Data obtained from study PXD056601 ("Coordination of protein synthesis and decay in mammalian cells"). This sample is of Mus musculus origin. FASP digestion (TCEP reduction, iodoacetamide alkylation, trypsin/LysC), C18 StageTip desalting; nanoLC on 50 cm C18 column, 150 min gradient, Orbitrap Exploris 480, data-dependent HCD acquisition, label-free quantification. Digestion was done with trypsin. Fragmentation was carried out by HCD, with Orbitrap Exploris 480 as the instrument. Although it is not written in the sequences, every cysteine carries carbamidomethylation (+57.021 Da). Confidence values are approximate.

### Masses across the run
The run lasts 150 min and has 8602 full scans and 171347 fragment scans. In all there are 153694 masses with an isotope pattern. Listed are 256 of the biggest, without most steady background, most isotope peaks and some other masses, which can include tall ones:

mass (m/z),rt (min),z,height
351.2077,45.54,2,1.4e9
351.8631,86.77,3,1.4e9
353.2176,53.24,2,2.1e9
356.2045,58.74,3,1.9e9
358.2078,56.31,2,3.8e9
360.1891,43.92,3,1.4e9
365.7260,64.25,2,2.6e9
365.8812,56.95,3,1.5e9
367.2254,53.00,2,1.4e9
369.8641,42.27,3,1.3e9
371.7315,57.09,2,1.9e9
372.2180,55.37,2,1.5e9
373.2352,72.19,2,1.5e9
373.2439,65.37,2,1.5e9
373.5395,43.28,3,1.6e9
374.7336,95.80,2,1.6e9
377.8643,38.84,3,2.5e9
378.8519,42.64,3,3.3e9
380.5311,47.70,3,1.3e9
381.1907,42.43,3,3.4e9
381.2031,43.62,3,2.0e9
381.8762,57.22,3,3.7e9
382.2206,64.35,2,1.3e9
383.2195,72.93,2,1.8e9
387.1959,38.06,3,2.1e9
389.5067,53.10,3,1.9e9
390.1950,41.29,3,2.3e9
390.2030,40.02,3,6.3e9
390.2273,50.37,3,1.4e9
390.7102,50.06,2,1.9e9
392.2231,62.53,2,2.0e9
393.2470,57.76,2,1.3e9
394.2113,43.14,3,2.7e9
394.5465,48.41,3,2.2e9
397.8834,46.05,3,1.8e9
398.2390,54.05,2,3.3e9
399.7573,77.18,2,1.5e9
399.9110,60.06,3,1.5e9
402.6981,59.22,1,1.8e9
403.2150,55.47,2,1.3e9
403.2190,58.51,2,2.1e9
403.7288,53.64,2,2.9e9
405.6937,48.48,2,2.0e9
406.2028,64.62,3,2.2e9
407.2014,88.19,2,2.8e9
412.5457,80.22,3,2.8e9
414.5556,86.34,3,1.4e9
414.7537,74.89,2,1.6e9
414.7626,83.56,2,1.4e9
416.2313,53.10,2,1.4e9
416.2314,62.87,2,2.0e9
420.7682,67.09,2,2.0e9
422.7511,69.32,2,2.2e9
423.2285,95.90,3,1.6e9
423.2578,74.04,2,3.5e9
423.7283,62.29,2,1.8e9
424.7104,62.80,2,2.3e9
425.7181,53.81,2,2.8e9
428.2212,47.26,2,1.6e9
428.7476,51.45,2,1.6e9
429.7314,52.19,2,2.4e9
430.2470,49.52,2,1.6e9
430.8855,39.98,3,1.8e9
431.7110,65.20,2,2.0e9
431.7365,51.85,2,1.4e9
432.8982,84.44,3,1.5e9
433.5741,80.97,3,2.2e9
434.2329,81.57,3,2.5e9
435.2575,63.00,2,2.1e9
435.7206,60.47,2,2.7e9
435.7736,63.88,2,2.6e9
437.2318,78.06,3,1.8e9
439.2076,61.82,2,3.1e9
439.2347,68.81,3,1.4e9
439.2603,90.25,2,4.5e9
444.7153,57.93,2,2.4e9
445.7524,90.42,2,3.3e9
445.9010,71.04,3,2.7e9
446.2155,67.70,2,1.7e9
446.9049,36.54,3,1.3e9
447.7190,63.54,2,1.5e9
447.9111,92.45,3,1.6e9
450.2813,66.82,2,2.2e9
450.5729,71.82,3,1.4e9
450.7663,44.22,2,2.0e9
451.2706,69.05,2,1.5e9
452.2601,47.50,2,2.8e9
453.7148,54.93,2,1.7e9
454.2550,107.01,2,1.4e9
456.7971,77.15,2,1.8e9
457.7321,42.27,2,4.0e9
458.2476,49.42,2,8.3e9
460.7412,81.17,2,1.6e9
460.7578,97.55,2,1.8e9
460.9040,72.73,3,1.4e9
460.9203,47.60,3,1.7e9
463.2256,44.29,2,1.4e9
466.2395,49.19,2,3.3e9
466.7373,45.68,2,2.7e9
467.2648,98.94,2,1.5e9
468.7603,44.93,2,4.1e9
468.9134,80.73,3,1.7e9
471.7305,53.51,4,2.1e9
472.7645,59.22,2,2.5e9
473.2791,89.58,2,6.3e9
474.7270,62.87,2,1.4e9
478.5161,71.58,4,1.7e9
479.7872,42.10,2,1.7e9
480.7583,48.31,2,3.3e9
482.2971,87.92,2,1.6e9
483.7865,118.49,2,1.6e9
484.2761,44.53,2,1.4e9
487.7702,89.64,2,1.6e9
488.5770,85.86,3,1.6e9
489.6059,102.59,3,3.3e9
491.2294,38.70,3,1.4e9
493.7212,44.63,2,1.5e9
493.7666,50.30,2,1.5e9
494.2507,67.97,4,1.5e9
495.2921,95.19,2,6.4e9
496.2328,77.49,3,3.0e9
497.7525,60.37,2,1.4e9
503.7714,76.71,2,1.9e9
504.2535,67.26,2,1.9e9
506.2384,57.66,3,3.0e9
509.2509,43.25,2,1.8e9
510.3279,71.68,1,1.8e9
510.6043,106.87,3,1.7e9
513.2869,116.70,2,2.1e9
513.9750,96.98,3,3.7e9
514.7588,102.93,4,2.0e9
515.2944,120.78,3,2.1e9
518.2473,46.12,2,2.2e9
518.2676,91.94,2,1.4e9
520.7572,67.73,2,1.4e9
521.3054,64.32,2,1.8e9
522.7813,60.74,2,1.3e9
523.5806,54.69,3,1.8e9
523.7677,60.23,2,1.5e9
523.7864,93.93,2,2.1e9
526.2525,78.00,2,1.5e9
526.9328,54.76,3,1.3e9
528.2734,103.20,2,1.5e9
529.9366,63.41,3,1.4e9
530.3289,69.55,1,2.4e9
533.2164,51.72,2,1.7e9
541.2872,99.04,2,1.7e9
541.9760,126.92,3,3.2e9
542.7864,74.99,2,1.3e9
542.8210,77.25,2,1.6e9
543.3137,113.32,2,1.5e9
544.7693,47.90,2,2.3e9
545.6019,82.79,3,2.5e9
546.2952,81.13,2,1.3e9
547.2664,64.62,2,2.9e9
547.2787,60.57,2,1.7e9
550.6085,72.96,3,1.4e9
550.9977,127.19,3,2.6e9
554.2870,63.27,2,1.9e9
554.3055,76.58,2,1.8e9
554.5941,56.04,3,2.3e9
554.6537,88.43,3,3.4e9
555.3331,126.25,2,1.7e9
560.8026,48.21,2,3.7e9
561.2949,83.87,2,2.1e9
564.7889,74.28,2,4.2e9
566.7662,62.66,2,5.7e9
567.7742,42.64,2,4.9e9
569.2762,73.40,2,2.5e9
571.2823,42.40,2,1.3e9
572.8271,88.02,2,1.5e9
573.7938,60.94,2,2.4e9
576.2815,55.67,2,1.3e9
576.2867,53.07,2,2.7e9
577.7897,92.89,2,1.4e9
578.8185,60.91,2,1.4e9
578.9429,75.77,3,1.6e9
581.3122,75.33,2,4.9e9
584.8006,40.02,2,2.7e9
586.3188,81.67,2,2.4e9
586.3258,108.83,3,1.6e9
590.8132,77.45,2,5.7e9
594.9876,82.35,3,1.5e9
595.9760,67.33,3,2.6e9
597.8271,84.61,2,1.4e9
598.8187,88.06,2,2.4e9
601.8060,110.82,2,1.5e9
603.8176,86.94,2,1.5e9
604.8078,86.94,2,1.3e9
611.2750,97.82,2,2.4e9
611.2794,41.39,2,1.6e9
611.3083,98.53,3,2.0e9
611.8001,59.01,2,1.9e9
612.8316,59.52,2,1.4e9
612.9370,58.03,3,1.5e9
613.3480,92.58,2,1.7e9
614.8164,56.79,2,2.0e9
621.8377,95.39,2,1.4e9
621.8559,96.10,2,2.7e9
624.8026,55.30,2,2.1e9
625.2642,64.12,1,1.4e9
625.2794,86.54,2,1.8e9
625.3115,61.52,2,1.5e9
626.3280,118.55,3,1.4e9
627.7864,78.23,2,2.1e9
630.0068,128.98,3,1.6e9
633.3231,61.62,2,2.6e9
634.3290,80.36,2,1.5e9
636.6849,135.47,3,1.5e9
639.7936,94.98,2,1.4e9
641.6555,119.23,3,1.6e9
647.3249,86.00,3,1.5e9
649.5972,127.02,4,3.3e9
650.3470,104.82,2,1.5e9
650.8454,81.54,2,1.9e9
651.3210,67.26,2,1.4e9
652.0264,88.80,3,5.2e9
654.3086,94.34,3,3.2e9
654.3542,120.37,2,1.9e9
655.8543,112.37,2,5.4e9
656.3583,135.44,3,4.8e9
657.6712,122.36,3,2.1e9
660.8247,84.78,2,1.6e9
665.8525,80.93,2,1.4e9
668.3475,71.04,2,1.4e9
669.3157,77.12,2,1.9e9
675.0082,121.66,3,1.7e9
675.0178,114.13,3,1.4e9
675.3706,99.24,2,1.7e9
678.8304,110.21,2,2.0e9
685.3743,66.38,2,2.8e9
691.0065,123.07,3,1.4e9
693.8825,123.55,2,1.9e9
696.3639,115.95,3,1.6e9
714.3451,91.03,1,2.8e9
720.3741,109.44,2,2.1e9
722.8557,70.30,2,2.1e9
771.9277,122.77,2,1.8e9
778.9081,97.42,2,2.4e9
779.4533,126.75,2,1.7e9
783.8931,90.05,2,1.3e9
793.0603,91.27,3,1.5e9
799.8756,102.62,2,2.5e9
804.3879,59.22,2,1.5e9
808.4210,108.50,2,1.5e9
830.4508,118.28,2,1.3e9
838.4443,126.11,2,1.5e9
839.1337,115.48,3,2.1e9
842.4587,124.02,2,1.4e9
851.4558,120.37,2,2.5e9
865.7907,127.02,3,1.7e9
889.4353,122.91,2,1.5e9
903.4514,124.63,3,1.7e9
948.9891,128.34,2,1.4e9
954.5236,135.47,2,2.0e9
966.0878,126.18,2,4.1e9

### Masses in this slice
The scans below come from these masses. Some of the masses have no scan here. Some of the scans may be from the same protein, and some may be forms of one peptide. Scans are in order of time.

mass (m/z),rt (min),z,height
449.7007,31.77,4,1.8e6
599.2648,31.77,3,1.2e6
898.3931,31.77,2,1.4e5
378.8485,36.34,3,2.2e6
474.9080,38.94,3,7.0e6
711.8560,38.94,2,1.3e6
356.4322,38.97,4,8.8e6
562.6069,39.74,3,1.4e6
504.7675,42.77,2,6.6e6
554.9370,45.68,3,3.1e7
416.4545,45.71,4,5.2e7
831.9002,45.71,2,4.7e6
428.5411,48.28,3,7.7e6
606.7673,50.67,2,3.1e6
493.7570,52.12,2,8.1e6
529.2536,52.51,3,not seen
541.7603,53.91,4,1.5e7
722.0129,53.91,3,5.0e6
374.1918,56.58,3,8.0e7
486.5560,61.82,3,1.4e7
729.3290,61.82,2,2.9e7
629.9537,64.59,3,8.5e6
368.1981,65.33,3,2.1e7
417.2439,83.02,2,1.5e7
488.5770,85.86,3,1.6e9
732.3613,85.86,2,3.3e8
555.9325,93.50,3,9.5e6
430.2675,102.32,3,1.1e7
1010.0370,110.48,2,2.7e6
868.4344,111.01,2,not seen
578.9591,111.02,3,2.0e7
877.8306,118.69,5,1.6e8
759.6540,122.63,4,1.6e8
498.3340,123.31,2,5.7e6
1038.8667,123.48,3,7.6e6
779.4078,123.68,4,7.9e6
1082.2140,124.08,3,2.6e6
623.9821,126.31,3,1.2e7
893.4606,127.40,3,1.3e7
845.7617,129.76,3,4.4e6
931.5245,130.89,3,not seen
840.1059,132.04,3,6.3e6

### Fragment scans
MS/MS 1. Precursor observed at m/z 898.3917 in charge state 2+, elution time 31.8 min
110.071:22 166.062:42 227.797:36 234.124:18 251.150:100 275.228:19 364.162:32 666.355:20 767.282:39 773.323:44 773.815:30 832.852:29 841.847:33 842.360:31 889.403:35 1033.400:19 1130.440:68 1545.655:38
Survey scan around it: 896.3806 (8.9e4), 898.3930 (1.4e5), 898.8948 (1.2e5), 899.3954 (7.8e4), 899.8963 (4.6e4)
Fragment matches:
  364.162 y3 +CGK
  767.282 y6 +CNE
  1033.400 y8 +HE
  1130.440 y9 +P
  1545.655 y13
  773.323 y13²⁺
  841.847 y14²⁺ +H
  251.150 b2 +IH
  666.355 b6
  832.852 y14-H2O²⁺
  889.403 precursor-H2O²⁺
  110.071 imm(H)
Top candidate: IHTGEKPHECNECGK
Chance of being right: 0.90

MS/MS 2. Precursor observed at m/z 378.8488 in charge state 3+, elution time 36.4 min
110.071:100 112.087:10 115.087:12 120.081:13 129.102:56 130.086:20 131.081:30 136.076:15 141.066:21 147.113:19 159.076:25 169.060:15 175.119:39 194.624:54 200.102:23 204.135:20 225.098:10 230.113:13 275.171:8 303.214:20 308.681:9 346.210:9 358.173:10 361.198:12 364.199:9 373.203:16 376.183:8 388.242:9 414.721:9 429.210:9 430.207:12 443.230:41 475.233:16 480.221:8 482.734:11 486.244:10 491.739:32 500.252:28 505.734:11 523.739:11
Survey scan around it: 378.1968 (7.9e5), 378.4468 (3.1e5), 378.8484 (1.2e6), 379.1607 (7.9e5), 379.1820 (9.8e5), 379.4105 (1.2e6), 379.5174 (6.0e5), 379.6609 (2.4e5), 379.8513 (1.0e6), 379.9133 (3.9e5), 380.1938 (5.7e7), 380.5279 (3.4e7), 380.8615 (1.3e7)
Fragment matches:
  175.119 y1 +R
  388.242 y3 +GR
  194.624 y3²⁺
  308.681 y5²⁺ +LD
  373.203 y6²⁺ +E
  475.233 y8²⁺ +GM[Oxidation]
  486.244 y4-NH3
  364.199 y6-H2O²⁺
  443.230 y8-CH4SO²⁺
  523.739 y9-NH3²⁺
  169.060 b2-NH3
  225.098 b3-H2O
  112.087 imm(R-NH3)
Top candidate: ANGM[Oxidation]ELDGRR
Chance of being right: 0.99

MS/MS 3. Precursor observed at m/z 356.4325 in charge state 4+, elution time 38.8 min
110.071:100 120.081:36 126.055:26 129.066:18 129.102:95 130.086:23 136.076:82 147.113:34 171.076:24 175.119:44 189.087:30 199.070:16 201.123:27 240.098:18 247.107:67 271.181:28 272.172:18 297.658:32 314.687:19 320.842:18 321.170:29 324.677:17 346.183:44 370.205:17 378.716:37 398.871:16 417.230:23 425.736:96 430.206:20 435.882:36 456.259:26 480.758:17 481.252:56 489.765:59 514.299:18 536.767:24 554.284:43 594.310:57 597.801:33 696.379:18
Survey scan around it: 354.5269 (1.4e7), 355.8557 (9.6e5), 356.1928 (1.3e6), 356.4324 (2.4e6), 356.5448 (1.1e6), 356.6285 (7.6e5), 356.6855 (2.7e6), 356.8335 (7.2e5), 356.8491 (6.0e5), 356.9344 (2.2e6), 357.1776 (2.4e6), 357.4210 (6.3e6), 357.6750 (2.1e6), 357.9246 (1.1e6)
Fragment matches:
  175.119 y1 +R
  272.172 y2 +P
  271.181 y4²⁺ +RL
  425.736 y7²⁺ +HGD
  489.765 y8²⁺ +Q
  554.284 y9²⁺ +E
  597.801 y10²⁺ +S
  398.871 y10³⁺
  696.379 y6-NH3
  480.758 y8-H2O²⁺
  481.252 y8-NH3²⁺
  201.123 a2
  110.071 imm(H)
Top candidate: VESEQHGDRLPR
Chance of being right: 0.99

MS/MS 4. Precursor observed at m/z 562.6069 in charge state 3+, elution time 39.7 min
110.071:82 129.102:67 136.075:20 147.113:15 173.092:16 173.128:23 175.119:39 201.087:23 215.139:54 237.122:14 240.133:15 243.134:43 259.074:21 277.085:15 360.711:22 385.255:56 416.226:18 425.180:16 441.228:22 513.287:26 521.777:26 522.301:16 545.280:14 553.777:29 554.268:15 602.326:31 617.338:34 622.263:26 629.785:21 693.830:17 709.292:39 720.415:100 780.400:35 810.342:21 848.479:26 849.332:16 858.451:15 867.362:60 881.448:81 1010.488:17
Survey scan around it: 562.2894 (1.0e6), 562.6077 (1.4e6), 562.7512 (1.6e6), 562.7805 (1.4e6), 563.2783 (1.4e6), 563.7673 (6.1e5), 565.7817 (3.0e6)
Fragment matches:
  175.119 y1 +R
  602.326 y6
  629.785 y12²⁺
  693.830 y13²⁺ +K
  201.087 b2 +AE
  173.092 a2
  110.071 imm(H)
Top candidate: AEVKEDSTSHGEIAGR
Chance of being right: 0.90

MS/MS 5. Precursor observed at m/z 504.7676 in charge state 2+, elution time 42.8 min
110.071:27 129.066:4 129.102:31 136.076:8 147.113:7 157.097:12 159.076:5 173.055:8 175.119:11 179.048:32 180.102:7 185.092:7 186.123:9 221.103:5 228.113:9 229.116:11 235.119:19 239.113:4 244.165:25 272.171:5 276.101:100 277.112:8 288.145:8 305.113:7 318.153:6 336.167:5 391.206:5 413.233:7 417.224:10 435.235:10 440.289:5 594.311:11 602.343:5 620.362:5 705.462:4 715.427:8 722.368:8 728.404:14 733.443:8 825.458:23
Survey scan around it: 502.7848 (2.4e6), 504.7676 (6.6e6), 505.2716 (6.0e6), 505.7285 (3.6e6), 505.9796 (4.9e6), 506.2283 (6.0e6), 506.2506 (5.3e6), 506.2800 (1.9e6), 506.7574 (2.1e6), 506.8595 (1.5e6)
Fragment matches:
  179.048 y1 +C
  276.101 y2 +P
  733.443 b7
  715.427 b7-H2O
  318.153 internal PHT-H2O
  336.167 internal PHT
  435.235 internal PHTV
  110.071 imm(H)
Top candidate: IGKPHTVPC
Chance of being right: 0.30

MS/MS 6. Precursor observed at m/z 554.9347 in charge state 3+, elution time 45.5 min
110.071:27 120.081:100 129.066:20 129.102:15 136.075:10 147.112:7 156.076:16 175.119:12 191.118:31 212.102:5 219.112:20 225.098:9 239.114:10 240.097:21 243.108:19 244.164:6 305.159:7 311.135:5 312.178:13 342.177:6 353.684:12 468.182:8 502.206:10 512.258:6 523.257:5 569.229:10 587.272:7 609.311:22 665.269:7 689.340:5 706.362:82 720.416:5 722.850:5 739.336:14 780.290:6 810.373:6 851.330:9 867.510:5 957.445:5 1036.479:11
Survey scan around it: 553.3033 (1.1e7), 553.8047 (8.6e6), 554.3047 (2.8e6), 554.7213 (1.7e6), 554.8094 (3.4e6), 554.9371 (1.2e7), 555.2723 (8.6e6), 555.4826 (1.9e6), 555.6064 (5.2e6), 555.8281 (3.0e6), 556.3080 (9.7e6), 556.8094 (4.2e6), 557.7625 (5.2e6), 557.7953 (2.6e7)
Fragment matches:
  175.119 y1 +R
  312.178 y2 +H
  512.258 y4 +AE
  609.311 y5 +P
  305.159 y5²⁺
  706.362 y6 +P
  353.684 y6²⁺
  1036.479 y9 +SQD
  587.272 y10²⁺ +H
  722.850 y13²⁺ +AVT
  219.112 b2 +FA
  957.445 b9
  689.340 y6-NH3
  191.118 a2
  225.098 internal HS
  239.114 internal TH
  468.182 internal HSQD
  110.071 imm(H)
  120.081 imm(F)
Top candidate: FAAVTHSQDPPAEHR
Chance of being right: 0.99

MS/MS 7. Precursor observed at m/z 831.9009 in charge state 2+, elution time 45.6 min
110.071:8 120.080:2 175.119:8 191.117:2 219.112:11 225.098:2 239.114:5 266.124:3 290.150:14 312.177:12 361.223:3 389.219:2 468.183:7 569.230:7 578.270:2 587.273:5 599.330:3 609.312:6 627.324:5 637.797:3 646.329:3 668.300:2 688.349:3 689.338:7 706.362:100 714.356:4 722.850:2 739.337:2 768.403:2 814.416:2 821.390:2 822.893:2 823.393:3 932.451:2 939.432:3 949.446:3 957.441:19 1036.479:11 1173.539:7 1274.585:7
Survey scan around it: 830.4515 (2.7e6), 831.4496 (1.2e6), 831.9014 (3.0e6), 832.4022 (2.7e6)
Same neutral mass as scan 6, at another charge and at about the same time. Recurring here: scan 6's b9, y1, y2, y5, y6, y9, y10²⁺ and y13²⁺.
Fragment matches:
  175.119 y1 +R
  312.177 y2 +H
  609.312 y5 +PAE
  706.362 y6 +P
  821.390 y7 +D
  949.446 y8 +Q
  1036.479 y9 +S
  1173.539 y10 +H
  587.273 y10²⁺
  1274.585 y11 +T
  637.797 y11²⁺
  722.850 y13²⁺ +AV
  219.112 b2 +FA
  290.150 b3 +A
  389.219 b4 +V
  627.324 b6 +TH
  714.356 b7 +S
  957.441 b9 +QD
  688.349 y6-H2O
  689.338 y6-NH3
  578.270 y10-H2O²⁺
  939.432 b9-H2O
  191.117 a2
  361.223 a4
  599.330 a6
  822.893 precursor-H2O²⁺
  823.393 precursor-NH3²⁺
  225.098 internal HS
  239.114 internal TH
  468.183 internal HSQD
  110.071 imm(H)
  120.080 imm(F)
Top candidate: FAAVTHSQDPPAEHR
Chance of being right: 0.99

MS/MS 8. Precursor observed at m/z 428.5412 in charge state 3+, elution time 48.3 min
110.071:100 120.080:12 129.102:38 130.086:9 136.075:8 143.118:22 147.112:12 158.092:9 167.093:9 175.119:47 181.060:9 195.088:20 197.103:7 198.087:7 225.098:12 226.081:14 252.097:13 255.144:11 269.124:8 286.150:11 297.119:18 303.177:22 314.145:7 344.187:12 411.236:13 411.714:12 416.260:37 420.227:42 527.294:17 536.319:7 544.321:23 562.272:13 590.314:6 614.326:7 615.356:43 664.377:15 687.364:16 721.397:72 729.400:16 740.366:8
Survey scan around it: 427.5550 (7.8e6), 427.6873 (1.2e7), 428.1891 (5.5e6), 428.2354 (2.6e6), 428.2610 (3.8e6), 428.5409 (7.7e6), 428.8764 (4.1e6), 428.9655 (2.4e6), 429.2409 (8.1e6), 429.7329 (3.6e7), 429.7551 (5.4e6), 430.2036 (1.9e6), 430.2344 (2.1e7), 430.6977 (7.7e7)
Fragment matches:
  175.119 y1 +R
  562.272 y4 +SHY
  195.088 b2 +GH
  158.092 y1-NH3
  167.093 a2
  110.071 imm(H)
  136.075 imm(Y)
Top candidate: GHDGELISHYR
Chance of being right: 0.90

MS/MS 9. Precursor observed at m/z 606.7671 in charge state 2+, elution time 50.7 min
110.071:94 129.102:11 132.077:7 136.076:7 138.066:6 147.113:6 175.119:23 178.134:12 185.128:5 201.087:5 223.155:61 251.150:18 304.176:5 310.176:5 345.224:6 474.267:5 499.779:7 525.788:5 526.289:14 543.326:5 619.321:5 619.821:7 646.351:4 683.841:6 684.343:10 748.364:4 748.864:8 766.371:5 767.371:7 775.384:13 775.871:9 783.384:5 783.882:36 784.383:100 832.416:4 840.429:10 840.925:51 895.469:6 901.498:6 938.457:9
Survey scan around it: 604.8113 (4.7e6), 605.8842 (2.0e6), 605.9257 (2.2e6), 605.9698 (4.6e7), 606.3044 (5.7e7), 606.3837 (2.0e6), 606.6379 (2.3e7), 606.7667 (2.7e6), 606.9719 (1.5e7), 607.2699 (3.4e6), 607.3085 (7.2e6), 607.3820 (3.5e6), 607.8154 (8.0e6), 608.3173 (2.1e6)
Fragment matches:
  175.119 y1 +R
  646.351 y5
  775.384 y6 +E
  938.457 y7 +Y
  136.076 imm(Y)
Top candidate: NCYEEVKDR
Chance of being right: 0.80

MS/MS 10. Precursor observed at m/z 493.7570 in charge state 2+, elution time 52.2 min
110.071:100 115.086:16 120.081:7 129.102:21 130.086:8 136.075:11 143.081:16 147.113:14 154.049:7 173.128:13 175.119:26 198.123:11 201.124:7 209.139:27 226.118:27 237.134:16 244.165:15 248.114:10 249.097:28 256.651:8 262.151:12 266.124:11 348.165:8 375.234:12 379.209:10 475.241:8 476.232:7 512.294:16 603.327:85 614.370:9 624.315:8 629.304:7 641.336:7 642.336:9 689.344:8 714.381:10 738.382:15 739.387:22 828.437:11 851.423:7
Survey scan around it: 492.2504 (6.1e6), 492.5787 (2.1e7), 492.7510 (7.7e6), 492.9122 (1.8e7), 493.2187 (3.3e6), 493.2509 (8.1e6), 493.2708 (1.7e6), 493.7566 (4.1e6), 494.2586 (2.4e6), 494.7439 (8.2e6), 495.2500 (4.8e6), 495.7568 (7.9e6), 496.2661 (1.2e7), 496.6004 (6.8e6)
Fragment matches:
  175.119 y1 +R
  262.151 y2 +S
  375.234 y3 +I
  603.327 y5 +PM
  828.437 y7 +PQ
Top candidate: ASPQPMISR
Chance of being right: 0.99

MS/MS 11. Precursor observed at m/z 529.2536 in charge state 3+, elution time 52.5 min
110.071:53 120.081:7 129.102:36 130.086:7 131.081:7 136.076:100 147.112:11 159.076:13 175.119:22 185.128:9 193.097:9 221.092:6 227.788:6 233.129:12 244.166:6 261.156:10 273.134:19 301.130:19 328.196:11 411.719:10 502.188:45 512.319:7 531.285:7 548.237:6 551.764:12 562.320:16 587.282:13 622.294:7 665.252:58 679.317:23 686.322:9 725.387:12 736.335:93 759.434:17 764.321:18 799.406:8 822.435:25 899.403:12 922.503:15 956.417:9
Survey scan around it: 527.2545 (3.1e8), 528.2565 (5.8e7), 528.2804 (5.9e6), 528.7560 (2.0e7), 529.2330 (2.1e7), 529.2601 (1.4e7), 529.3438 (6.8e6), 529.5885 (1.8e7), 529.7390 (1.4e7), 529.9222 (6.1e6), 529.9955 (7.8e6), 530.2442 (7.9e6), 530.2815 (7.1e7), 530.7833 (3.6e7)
Fragment matches:
  147.112 y1 +K
  562.320 y5
  725.387 y6 +Y
  822.435 y7 +P
  411.719 y7²⁺
  502.188 b4
  665.252 b5 +Y
  764.321 b6 +V
  129.102 y1-H2O
  130.086 y1-NH3
  548.237 internal PYTGE
  136.076 imm(Y)
Top candidate: DRDDYVPYTGEKK
Chance of being right: 0.99

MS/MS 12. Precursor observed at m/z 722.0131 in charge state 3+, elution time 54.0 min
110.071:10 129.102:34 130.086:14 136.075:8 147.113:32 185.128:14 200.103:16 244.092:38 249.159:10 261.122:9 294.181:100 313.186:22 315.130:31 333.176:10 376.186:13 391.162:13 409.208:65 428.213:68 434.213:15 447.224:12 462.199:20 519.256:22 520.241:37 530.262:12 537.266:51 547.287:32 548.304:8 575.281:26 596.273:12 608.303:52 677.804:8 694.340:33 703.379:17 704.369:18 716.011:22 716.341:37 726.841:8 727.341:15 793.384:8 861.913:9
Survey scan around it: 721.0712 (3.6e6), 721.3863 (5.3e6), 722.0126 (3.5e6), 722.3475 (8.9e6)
Fragment matches:
  147.113 y1 +K
  333.176 y3 +GE
  694.340 y6 +PYT
  793.384 y13²⁺
  861.913 y14²⁺ +H
  200.103 b2 +QA
  313.186 b3 +L
  129.102 y1-H2O
  130.086 y1-NH3
  596.273 b10-NH3²⁺
  677.804 b11-NH3²⁺
  726.841 b12-H2O²⁺
  727.341 b12-NH3²⁺
  716.011 precursor-H2O³⁺
  716.341 precursor-NH3³⁺
  110.071 imm(H)
  136.075 imm(Y)
Top candidate: QALEHKDRDDYVPYTGEK
Chance of being right: 0.90

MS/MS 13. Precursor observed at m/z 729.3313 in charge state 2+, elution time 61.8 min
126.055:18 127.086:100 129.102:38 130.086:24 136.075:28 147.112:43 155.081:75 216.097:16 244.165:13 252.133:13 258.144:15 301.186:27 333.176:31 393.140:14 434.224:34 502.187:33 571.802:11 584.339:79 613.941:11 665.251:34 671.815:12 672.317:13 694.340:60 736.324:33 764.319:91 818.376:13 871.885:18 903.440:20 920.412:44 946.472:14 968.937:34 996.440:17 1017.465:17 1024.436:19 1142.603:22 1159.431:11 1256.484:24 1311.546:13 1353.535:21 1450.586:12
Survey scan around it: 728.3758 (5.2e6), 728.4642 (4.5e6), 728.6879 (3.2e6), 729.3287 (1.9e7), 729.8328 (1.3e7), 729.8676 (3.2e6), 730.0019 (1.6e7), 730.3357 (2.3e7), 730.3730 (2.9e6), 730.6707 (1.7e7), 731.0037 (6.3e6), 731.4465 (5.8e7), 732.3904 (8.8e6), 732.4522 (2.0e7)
Compared with scan 11, the neutral mass is about 128.09 Da lighter. The peaks in common include scan 11's b4, b5, b6 and y1. Shifted by that mass: scan 11's y5 to 434.224 (y4 here), y7 to 694.340 (y6 here).
Fragment matches:
  147.112 y1 +K
  333.176 y3 +GE
  434.224 y4 +T
  694.340 y6 +PY
  671.815 y11²⁺
  502.187 b4
  665.251 b5 +Y
  764.319 b6 +V
  1024.436 b8 +PY
  1311.546 b11 +TGE
  129.102 y1-H2O
  130.086 y1-NH3
  258.144 y2-H2O
  736.324 a6
  996.440 a8
  136.075 imm(Y)
  672.317 y11²⁺ iso1
Top candidate: DRDDYVPYTGEK
Chance of being right: 0.99

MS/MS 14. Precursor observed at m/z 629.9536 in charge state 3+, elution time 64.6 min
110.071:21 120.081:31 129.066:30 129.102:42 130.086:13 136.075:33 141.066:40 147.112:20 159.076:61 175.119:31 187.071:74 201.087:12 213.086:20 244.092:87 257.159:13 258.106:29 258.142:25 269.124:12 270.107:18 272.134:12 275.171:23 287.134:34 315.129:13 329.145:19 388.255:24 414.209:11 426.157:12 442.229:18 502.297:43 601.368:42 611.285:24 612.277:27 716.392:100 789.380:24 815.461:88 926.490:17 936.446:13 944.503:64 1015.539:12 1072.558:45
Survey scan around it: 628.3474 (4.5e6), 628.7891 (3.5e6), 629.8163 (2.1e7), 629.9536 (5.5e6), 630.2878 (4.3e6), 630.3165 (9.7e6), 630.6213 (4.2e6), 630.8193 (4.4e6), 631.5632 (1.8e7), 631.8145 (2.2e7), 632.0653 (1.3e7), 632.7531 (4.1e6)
Fragment matches:
  175.119 y1 +R
  789.380 y7
  936.446 y8 +F
  287.134 y2-NH3
  120.081 imm(F)
  136.075 imm(Y)
Top candidate: ESEKEWYFGNADKER
Chance of being right: 0.60
Close rivals: GEAGEMELFVSTQNTM[Oxidation]K, probability 0.10
The evidence is split between these peptides.
Likely also present: GEGAEVDVNLQK/2 at m/z 629.82, with y1 147.112, b2 187.071, b3 244.092, y2 275.171, b4 315.129, y3 388.255, y4 502.297, y5 601.368, y6 716.392, y7 815.461, y8 944.503, y9 1015.539, y10 1072.558

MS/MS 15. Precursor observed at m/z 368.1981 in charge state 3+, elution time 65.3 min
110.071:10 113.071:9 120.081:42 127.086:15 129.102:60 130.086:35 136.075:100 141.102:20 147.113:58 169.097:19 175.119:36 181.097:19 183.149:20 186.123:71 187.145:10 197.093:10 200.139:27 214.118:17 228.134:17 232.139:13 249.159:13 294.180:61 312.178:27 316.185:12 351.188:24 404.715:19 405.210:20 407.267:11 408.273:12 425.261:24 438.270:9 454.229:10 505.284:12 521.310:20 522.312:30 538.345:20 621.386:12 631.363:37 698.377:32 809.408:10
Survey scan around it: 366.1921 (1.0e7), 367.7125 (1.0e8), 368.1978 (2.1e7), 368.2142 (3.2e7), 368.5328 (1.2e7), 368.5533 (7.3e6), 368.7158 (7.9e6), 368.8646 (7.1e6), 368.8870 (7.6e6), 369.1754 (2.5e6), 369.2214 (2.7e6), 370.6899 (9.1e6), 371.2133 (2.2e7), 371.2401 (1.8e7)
Fragment matches:
  175.119 y1 +R
  312.178 y2 +H
  425.261 y3 +L
  538.345 y4 +L
  698.377 y5 +C
  405.210 b3 +LYQ
  809.408 y6-NH3
  249.159 a2
  110.071 imm(H)
  136.075 imm(Y)
Top candidate: LYQCLLHR
Chance of being right: 0.99

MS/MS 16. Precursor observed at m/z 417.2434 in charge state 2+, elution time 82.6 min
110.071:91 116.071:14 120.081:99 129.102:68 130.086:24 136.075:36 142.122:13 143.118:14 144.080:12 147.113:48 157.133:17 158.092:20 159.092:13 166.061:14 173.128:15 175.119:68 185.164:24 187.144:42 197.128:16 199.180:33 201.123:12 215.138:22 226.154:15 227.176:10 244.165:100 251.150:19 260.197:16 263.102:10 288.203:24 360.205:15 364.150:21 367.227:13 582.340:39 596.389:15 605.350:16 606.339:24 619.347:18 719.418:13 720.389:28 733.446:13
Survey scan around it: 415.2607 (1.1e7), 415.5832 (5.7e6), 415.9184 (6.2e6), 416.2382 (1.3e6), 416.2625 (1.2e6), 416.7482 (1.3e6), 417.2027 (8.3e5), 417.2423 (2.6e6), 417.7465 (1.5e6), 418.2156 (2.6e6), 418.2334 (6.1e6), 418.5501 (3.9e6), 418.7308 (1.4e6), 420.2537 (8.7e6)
Fragment matches:
  147.113 y1 +K
  244.165 y2 +P
  619.347 y5 +DFL
  720.389 y6 +T
  215.138 b2 +LT
  129.102 y1-H2O
  130.086 y1-NH3
  226.154 y2-H2O
  197.128 b2-H2O
  187.144 a2
  364.150 internal TDF
  120.081 imm(F)
Top candidate: LTDFLPK
Chance of being right: 0.98

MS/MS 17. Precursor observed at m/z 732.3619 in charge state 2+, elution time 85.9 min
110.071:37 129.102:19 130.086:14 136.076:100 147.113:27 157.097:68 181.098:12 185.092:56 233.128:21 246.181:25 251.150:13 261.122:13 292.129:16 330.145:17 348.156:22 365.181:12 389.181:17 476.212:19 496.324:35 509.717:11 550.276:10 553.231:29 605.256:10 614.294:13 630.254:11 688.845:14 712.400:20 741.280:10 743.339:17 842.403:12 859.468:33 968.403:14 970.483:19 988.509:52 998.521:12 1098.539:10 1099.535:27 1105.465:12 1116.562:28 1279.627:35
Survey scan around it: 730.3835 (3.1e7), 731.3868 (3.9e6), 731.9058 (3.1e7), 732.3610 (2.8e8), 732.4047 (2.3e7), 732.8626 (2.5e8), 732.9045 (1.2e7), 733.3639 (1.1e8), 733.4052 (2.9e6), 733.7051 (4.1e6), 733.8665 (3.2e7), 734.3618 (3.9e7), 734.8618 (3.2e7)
Fragment matches:
  147.113 y1 +K
  246.181 y2 +V
  496.324 y4 +HL
  712.400 y6 +TD
  859.468 y7 +F
  988.509 y8 +E
  1116.562 y9 +Q
  1279.627 y10 +Y
  688.845 y11²⁺ +P
  185.092 b2 +SP
  348.156 b3 +Y
  476.212 b4 +Q
  605.256 b5 +E
  968.403 b8 +FTD
  1105.465 b9 +H
  553.231 b9²⁺
  129.102 y1-H2O
  130.086 y1-NH3
  1099.535 y9-NH3
  550.276 y9-NH3²⁺
  330.145 b3-H2O
  157.097 a2
  233.128 internal PY-CO
  251.150 internal HL
  261.122 internal PY
  292.129 internal YQ
  389.181 internal PYQ
  110.071 imm(H)
  136.076 imm(Y)
Top candidate: SPYQEFTDHLVK
Chance of being right: 0.99

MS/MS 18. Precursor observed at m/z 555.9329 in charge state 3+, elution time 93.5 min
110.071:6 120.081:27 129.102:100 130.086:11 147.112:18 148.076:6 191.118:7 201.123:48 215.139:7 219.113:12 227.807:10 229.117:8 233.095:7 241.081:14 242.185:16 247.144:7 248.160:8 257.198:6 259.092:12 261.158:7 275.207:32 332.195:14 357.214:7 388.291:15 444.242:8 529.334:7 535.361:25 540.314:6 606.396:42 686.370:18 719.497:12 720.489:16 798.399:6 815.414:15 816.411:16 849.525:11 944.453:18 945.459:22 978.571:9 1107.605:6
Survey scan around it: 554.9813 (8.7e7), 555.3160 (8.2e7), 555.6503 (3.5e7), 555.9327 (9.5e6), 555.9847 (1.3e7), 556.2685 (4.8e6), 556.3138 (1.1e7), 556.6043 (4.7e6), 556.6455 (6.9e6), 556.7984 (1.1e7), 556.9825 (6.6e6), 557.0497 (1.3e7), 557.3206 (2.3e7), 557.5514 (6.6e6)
Fragment matches: none
Top candidate: unassigned

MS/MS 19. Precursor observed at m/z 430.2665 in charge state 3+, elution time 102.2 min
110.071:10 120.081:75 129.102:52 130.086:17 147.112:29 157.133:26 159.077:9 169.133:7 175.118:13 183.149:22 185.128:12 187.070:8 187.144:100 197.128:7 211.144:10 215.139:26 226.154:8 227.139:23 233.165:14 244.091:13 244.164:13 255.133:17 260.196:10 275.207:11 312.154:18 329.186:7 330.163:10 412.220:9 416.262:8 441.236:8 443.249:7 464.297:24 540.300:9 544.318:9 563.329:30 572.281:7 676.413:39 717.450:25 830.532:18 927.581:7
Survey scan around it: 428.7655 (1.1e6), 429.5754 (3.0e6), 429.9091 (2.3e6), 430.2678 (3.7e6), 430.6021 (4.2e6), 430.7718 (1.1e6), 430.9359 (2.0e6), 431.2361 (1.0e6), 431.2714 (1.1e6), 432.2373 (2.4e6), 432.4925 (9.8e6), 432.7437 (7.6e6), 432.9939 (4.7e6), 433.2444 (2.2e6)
Fragment matches:
  147.112 y1 +K
  275.207 y2 +K
  717.450 y6
  830.532 y7 +L
  927.581 y8 +P
  464.297 y8²⁺
  215.139 b2 +TL
  129.102 y1-H2O
  130.086 y1-NH3
  197.128 b2-H2O
  563.329 b10-NH3²⁺
  187.144 a2
  183.149 internal PL-CO
  211.144 internal PL
  312.154 internal TEV-H2O
  330.163 internal TEV
  441.236 internal PLTE
  443.249 internal LTEV
  540.300 internal PLTEV
  120.081 imm(F)
Top candidate: TLFPLTEVIKK
Chance of being right: 0.99

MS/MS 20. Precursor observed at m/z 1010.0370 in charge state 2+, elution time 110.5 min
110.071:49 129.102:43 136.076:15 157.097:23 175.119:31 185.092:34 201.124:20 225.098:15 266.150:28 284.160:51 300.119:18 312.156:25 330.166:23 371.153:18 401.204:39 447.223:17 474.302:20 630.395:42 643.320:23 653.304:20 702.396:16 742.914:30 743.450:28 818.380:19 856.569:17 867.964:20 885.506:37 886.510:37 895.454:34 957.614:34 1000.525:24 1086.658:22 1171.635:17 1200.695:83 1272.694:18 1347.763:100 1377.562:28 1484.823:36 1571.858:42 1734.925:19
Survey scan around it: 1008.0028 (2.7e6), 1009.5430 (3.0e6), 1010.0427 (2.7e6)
Fragment matches: none
Top candidate: unidentified
Some peaks fit a peptide that may have been co-isolated: SPVYSHFNETLLGVSVIR/2 at m/z 1009.54, with y1 175.119, b2 185.092, b3 284.160, b4 447.223, y4 474.302, y6 630.395, b7 818.380, y9 957.614, y10 1086.658, y11 1200.695, y12 1347.763, y13 1484.823, y14 1571.858, y15 1734.925

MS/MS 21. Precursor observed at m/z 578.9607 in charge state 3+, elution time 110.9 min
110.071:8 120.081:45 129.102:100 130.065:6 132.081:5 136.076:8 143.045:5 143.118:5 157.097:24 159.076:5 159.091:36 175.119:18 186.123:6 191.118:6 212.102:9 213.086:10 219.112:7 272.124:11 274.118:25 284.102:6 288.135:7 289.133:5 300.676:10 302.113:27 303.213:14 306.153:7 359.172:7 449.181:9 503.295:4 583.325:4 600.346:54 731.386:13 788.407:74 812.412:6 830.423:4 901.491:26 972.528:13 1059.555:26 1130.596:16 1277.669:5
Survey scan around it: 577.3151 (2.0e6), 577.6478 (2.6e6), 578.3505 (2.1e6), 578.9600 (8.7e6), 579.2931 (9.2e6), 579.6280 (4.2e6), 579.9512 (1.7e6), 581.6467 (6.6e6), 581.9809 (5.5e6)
Fragment matches:
  175.119 y1 +R
  303.213 y2 +K
  503.295 y4 +AE
  600.346 y5 +P
  300.676 y5²⁺
  731.386 y6 +M
  788.407 y7 +G
  901.491 y8 +I
  972.528 y9 +A
  1059.555 y10 +S
  1130.596 y11 +A
  1277.669 y12 +F
  157.097 b2 +GV
  272.124 b3 +D
  583.325 y5-NH3
  830.423 y15-H2O²⁺
  129.102 a2
  159.076 internal AS
  191.118 internal FA-CO
  219.112 internal FA
  274.118 internal DW-CO
  302.113 internal DW
  449.181 internal DWF
  120.081 imm(F)
  159.091 imm(W)
Top candidate: GVDWFASAIGMPAEKR
Chance of being right: 0.99

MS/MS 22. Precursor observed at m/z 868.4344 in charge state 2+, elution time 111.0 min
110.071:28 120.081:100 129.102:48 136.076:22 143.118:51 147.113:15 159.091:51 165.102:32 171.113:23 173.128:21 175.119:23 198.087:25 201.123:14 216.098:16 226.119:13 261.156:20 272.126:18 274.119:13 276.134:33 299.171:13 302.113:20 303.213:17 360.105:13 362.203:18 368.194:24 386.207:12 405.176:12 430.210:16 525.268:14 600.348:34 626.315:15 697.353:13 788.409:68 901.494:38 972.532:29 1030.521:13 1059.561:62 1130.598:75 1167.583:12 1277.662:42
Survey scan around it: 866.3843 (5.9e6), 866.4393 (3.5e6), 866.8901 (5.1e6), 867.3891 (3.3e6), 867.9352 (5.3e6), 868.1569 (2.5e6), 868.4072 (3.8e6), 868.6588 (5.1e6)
Fragment matches:
  175.119 y1 +R
  303.213 y2 +K
  600.348 y5 +PAE
  788.409 y7 +GM
  901.494 y8 +I
  972.532 y9 +A
  1059.561 y10 +S
  1130.598 y11 +A
  1277.662 y12 +F
  272.126 b3 +GVD
  129.102 a2
  143.118 internal IG-CO
  171.113 internal IG
  274.119 internal DW-CO
  302.113 internal DW
  120.081 imm(F)
  159.091 imm(W)
Top candidate: GVDWFASAIGMPAEKR via the M+1 peak
Chance of being right: 0.99

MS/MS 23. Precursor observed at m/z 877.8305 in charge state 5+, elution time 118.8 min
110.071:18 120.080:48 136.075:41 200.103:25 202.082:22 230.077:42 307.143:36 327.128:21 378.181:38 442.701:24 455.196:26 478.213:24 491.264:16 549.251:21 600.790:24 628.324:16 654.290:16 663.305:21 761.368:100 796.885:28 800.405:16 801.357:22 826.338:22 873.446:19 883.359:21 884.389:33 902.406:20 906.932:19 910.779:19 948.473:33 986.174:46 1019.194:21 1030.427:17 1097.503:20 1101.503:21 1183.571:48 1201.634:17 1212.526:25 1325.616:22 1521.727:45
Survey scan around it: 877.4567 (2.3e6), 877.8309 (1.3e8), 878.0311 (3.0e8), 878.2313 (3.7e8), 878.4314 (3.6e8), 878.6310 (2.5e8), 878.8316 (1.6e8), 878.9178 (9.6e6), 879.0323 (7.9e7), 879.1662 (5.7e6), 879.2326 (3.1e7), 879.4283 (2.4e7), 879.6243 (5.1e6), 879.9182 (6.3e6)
Fragment matches: none
Top candidate: none found

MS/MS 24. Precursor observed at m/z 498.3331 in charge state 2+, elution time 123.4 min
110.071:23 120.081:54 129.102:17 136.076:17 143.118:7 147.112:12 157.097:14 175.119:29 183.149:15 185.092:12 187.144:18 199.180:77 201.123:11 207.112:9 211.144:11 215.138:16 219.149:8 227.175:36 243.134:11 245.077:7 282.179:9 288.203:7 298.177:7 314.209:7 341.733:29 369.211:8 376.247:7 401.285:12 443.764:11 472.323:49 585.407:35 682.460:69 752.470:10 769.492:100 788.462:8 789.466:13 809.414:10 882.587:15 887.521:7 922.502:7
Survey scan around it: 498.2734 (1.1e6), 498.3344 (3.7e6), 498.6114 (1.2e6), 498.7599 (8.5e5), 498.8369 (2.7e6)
Fragment matches:
  175.119 y1 +R
  288.203 y2 +L
  401.285 y3 +L
  472.323 y4 +A
  585.407 y5 +L
  682.460 y6 +P
  341.733 y6²⁺
  769.492 y7 +S
  227.175 b2 +LL
  314.209 b3 +S
  752.470 y7-NH3
  376.247 y7-H2O²⁺
  199.180 a2
  157.097 internal SP-CO
  183.149 internal PL-CO
  185.092 internal SP
  201.123 internal LS
  211.144 internal PL
  282.179 internal PLA
  298.177 internal LSP
  369.211 internal SPLA
Top candidate: LLSPLALLR
Chance of being right: 0.99

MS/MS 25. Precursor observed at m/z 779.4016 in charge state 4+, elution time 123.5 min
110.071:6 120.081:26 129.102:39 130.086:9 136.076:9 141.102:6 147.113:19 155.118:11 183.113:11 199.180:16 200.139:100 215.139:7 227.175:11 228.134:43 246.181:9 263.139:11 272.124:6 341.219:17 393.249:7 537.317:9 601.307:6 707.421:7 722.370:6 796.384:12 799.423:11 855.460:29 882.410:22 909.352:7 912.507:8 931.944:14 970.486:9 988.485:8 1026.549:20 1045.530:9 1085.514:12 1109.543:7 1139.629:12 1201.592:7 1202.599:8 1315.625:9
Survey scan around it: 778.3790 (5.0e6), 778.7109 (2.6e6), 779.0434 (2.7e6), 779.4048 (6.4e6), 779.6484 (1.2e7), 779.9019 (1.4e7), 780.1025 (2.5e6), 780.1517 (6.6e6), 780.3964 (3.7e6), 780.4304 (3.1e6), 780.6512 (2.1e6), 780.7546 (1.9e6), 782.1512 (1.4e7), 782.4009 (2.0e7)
Fragment matches:
  147.113 y1 +K
  246.181 y2 +V
  393.249 y3 +F
  855.460 y7
  970.486 y8 +D
  796.384 y14²⁺
  882.410 y16²⁺ +GD
  931.944 y17²⁺ +V
  988.485 y18²⁺ +L
  1109.543 y20²⁺ +EI
  228.134 b2 +NI
  341.219 b3 +I
  1026.549 b9
  1139.629 b10 +I
  129.102 y1-H2O
  130.086 y1-NH3
  200.139 a2
  199.180 internal II-CO
  227.175 internal II
  272.124 internal VGD
  120.081 imm(F)
  136.076 imm(Y)
Top candidate: NIILEEGKEILVGDVGQTVDDPYTTFVK and a sodium ion in place of a proton (+21.982 Da), position not fixed by the fragments
Chance of being right: 0.40

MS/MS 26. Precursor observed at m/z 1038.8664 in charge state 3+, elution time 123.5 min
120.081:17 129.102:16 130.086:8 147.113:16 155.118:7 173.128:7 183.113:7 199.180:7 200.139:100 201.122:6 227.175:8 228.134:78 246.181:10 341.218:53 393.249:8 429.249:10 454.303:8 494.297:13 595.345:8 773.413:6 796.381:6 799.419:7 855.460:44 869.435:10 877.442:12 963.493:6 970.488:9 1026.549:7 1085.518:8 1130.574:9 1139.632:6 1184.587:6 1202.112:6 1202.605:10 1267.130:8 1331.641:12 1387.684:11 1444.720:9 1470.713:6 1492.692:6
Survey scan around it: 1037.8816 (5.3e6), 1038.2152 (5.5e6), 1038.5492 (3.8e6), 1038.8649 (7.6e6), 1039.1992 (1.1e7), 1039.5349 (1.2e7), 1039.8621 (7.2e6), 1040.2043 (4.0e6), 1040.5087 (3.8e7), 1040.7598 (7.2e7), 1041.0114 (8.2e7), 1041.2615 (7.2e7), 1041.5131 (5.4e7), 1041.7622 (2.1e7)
Fragment matches: none
Top candidate: none found

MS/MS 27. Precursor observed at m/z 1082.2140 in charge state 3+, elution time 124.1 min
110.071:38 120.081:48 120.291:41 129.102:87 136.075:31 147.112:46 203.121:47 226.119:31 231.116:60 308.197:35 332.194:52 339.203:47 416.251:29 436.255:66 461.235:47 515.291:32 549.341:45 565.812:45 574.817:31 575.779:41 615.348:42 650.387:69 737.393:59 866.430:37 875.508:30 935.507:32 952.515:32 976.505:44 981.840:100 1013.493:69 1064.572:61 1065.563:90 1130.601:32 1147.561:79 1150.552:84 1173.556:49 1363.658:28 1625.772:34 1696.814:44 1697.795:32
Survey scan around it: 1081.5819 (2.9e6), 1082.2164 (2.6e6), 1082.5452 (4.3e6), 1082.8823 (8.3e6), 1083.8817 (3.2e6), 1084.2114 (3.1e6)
Fragment matches:
  147.112 y1 +K
  332.194 y3 +GQ
  461.235 y4 +E
  866.430 y7 +EYI
  1013.493 y8 +F
  1150.552 y9 +H
  575.779 y9²⁺
  1363.658 y11 +NV
  1625.772 y13 +FD
  1696.814 y14 +A
  1147.561 y20²⁺
  981.840 y26³⁺
  231.116 b2 +VM
  737.393 b7
  129.102 y1-H2O
  203.121 a2
  226.119 internal PQ
  308.197 internal PPL
  339.203 internal PLQ
  436.255 internal PPLQ
  549.341 internal PPLQI
  650.387 internal PPLQIT
  110.071 imm(H)
  120.081 imm(F)
  136.075 imm(Y)
Top candidate: VMAPPLQITPQTATVAFDNVHFEYIEGQK
Chance of being right: 0.90

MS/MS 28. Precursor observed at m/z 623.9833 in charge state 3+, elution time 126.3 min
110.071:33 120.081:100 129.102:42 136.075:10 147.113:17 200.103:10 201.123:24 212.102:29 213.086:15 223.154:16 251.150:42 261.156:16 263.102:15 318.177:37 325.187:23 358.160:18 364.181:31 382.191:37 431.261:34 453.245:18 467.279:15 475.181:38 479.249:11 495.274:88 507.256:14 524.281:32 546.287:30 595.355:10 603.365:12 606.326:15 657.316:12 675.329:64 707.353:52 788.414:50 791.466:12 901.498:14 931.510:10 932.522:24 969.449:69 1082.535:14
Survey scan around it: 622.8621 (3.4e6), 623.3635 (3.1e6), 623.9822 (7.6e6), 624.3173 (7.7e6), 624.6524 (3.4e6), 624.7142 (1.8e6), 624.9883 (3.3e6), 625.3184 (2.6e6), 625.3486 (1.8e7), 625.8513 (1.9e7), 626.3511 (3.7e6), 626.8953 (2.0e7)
Fragment matches:
  147.113 y1 +K
  261.156 y2 +N
  318.177 y3 +G
  431.261 y4 +I
  546.287 y5 +D
  675.329 y6 +E
  788.414 y7 +L
  901.498 y8 +L
  251.150 b2 +HL
  382.191 b3 +M
  495.274 b4 +L
  707.353 b6 +PD
  969.449 b8 +FD
  1082.535 b9 +L
  129.102 y1-H2O
  657.316 y6-H2O
  364.181 b3-H2O
  223.154 a2
  467.279 a4
  213.086 internal PD
  263.102 internal DF
  358.160 internal LED
  475.181 internal PDFD
  110.071 imm(H)
  120.081 imm(F)
Top candidate: HLMLPDFDLLEDIGNK
Chance of being right: 0.99

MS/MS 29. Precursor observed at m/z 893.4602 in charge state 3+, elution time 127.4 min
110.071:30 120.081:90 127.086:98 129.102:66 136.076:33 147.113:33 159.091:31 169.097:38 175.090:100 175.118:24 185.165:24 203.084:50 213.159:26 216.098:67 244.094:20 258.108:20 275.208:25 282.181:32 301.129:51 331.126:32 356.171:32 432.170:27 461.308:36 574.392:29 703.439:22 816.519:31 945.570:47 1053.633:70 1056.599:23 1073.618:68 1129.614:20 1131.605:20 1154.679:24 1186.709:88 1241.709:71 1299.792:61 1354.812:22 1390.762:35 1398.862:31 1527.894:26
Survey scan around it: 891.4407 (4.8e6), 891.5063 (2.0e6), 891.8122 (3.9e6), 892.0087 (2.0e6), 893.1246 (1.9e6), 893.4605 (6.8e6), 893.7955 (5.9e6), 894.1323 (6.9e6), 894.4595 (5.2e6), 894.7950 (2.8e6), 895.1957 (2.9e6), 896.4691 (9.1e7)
Fragment matches:
  147.113 y1 +K
  275.208 y2 +K
  461.308 y4 +SV
  574.392 y5 +L
  703.439 y6 +E
  816.519 y7 +L
  945.570 y8 +E
  1073.618 y9 +Q
  1186.709 y10 +L
  1299.792 y11 +I
  1398.862 y12 +V
  1527.894 y13 +E
  203.084 b2 +AM
  129.102 y1-H2O
  1056.599 y9-NH3
  175.090 a2
  185.165 internal VI-CO
  213.159 internal VI
  216.098 internal SQ
  244.094 internal QD
  258.108 internal QE
  331.126 internal SQD
  120.081 imm(F)
Top candidate: AMSQDGASQFQEVILQELELSVKK
Chance of being right: 0.99

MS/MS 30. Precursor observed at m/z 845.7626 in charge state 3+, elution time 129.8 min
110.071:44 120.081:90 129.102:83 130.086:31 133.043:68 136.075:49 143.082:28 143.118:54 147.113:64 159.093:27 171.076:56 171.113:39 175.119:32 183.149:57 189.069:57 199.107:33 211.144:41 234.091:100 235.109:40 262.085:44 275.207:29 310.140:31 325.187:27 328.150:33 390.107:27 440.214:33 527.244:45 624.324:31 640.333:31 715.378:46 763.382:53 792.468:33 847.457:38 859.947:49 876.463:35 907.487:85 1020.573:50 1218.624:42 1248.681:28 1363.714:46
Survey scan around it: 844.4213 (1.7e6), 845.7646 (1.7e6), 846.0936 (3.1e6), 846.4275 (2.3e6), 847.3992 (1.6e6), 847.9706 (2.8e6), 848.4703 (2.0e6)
Fragment matches:
  147.113 y1 +K
  275.207 y2 +K
  792.468 y7
  907.487 y8 +D
  1020.573 y9 +I
  1248.681 y11 +DL
  1363.714 y12 +D
  262.085 b2 +CT
  129.102 y1-H2O
  130.086 y1-NH3
  133.043 a1
  234.091 a2
  310.140 internal PTE-H2O
  328.150 internal PTE
  527.244 internal PTEAQ
  640.333 internal PTEAQL
Top candidate: CTPTEAQLSAIDDLIDSMSLVKK
Chance of being right: 0.90

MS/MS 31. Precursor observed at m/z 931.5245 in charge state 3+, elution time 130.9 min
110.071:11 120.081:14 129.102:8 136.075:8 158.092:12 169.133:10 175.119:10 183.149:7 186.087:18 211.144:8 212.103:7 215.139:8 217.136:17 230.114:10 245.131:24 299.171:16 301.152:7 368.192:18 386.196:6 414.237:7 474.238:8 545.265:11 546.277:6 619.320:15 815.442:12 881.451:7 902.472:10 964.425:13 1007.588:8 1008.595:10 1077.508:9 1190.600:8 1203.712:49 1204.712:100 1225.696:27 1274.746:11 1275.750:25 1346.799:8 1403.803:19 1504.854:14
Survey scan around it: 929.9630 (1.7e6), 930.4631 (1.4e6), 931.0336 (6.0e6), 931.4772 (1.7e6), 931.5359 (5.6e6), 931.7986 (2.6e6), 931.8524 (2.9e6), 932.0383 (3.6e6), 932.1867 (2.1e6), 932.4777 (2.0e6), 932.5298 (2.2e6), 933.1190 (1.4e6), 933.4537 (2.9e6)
Fragment matches:
  619.320 y5
  815.442 y7 +PV
  902.472 y8 +S
  1225.696 y11 +PLL
  186.087 b2 +NA
  299.171 b3 +I
  129.102 y1-H2O
  368.192 b4-H2O
  158.092 a2
  110.071 imm(H)
  120.081 imm(F)
Top candidate: NAISLPTIGGSQALMLPLLSPVTFHSK
Chance of being right: 0.90

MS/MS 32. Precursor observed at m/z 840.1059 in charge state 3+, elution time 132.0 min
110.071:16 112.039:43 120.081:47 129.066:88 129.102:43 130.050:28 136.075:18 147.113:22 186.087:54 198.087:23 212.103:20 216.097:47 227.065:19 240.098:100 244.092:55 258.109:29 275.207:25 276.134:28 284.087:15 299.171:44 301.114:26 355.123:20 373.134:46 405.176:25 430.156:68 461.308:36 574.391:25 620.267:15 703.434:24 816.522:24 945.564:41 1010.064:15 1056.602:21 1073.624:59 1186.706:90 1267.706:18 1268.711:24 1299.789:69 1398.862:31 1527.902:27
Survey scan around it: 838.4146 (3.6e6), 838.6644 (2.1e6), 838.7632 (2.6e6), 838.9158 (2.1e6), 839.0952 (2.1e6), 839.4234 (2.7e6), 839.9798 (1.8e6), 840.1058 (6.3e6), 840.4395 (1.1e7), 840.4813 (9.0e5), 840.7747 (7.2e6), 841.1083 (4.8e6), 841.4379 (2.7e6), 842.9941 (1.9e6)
Against scan 29, this peptide measures about 160.06 Da lighter. Shared peaks include that scan's y6, y7, y8, y9, y10, y11, y12 and y13.
Fragment matches:
  147.113 y1 +K
  275.207 y2 +K
  461.308 y4 +SV
  574.391 y5 +L
  703.434 y6 +E
  816.522 y7 +L
  945.564 y8 +E
  1073.624 y9 +Q
  1186.706 y10 +L
  1299.789 y11 +I
  1398.862 y12 +V
  1527.902 y13 +E
  130.050 b1 +[Acetyl]-S
  258.109 b2 +Q
  373.134 b3 +D
  430.156 b4 +G
  129.102 y1-H2O
  1056.602 y9-NH3
  240.098 b2-H2O
  355.123 b3-H2O
  129.066 internal GA
  198.087 internal SQ-H2O
  216.097 internal SQ
  244.092 internal QD
  276.134 internal QF
  301.114 internal QDG
  405.176 internal FQE
  120.081 imm(F)
Top candidate: [Acetyl]-SQDGASQFQEVILQELELSVKK
Chance of being right: 0.99

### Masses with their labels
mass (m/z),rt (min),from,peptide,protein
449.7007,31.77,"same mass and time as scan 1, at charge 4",IHTGEKPHECNECGK,Zkscan1
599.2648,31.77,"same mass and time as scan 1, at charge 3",IHTGEKPHECNECGK,Zkscan1
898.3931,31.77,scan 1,IHTGEKPHECNECGK,Zkscan1
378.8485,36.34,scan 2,ANGM[Oxidation]ELDGRR,Tra2b (or a close relative)
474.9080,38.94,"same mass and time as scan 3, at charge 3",VESEQHGDRLPR,Dnajc13
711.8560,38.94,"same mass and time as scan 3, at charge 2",VESEQHGDRLPR,Dnajc13
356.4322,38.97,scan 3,VESEQHGDRLPR,Dnajc13
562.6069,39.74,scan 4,AEVKEDSTSHGEIAGR,Zkscan1
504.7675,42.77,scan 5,IGKPHTVPC (only a guess),"Rps2, if the peptide is right"
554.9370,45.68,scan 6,FAAVTHSQDPPAEHR,Mfsd10
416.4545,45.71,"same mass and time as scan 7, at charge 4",FAAVTHSQDPPAEHR,Mfsd10
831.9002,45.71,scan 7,FAAVTHSQDPPAEHR,Mfsd10
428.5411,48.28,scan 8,GHDGELISHYR,Usp25
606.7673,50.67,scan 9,NCYEEVKDR (uncertain),"Cfl1, if the peptide is right"
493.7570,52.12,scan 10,ASPQPMISR,Slain2
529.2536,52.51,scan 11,DRDDYVPYTGEKK,Tmod3
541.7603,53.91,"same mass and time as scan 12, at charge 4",QALEHKDRDDYVPYTGEK,Tmod3
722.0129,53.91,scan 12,QALEHKDRDDYVPYTGEK,Tmod3
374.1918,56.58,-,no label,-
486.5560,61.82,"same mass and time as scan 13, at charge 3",DRDDYVPYTGEK,Tmod3
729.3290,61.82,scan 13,DRDDYVPYTGEK,Tmod3
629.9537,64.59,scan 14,ESEKEWYFGNADKER (uncertain),"Dnajc13, if the peptide is right"
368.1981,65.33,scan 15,LYQCLLHR,Xrcc5
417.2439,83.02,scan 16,LTDFLPK,Usp25
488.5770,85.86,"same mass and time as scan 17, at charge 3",SPYQEFTDHLVK,Rps2
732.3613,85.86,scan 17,SPYQEFTDHLVK,Rps2
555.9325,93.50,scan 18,no label,-
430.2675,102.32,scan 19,TLFPLTEVIKK,Xrcc5
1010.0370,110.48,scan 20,no label,-
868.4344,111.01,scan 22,GVDWFASAIGMPAEKR via the M+1 peak,Mfsd10
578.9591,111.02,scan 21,GVDWFASAIGMPAEKR,Mfsd10
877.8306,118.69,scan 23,no label,-
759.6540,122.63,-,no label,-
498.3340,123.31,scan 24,LLSPLALLR,Mfsd10
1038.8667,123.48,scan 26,no label,-
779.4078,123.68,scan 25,"NIILEEGKEILVGDVGQTVDDPYTTFVK, carrying a sodium ion in place of a proton (+21.982 Da) at an undetermined site (only a guess)","Cfl1, if the peptide is right"
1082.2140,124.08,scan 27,VMAPPLQITPQTATVAFDNVHFEYIEGQK,Abcb7
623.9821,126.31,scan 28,HLMLPDFDLLEDIGNK,Xrcc5
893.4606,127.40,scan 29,AMSQDGASQFQEVILQELELSVKK,Ugp2
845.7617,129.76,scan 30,CTPTEAQLSAIDDLIDSMSLVKK,Xrcc5
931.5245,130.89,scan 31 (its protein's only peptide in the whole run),NAISLPTIGGSQALMLPLLSPVTFHSK,Cdc42ep3 (rests on one peptide)
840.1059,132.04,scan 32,[Acetyl]-SQDGASQFQEVILQELELSVKK,Ugp2

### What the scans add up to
- Scans 1 and 4: 2 peptides of Zinc finger protein with KRAB and SCAN domains 1 (Zkscan1, Q8BGS3). These scans cover residues 278-293 and 424-438 of its 561 residues.
- Scans 6, 7, 21, 22 and 24: 3 peptides of Major facilitator superfamily domain-containing protein 10 (Mfsd10, Q9D2V8). These scans cover residues 68-83 and 246-269 of its 456 residues.
- Scans 8 and 16: 2 peptides of Ubiquitin carboxyl-terminal hydrolase 25 (Usp25, P57080). These scans cover residues 918-928 and 1005-1011 of its 1055 residues.
- Scans 11, 12 and 13: 3 peptides of Tropomodulin-3 (Tmod3, Q9JHJ0). These scans cover residues 76-94 of its 352 residues.
- Scans 15, 19, 28 and 30: 4 peptides of X-ray repair cross-complementing protein 5 (Xrcc5, P27641). These scans cover residues 82-97, 444-466, 490-497 and 535-545 of its 732 residues.
- Scans 29 and 32: 2 peptides of UTP--glucose-1-phosphate uridylyltransferase (Ugp2, Q91ZJ5). These scans cover residues 11-34 of its 508 residues.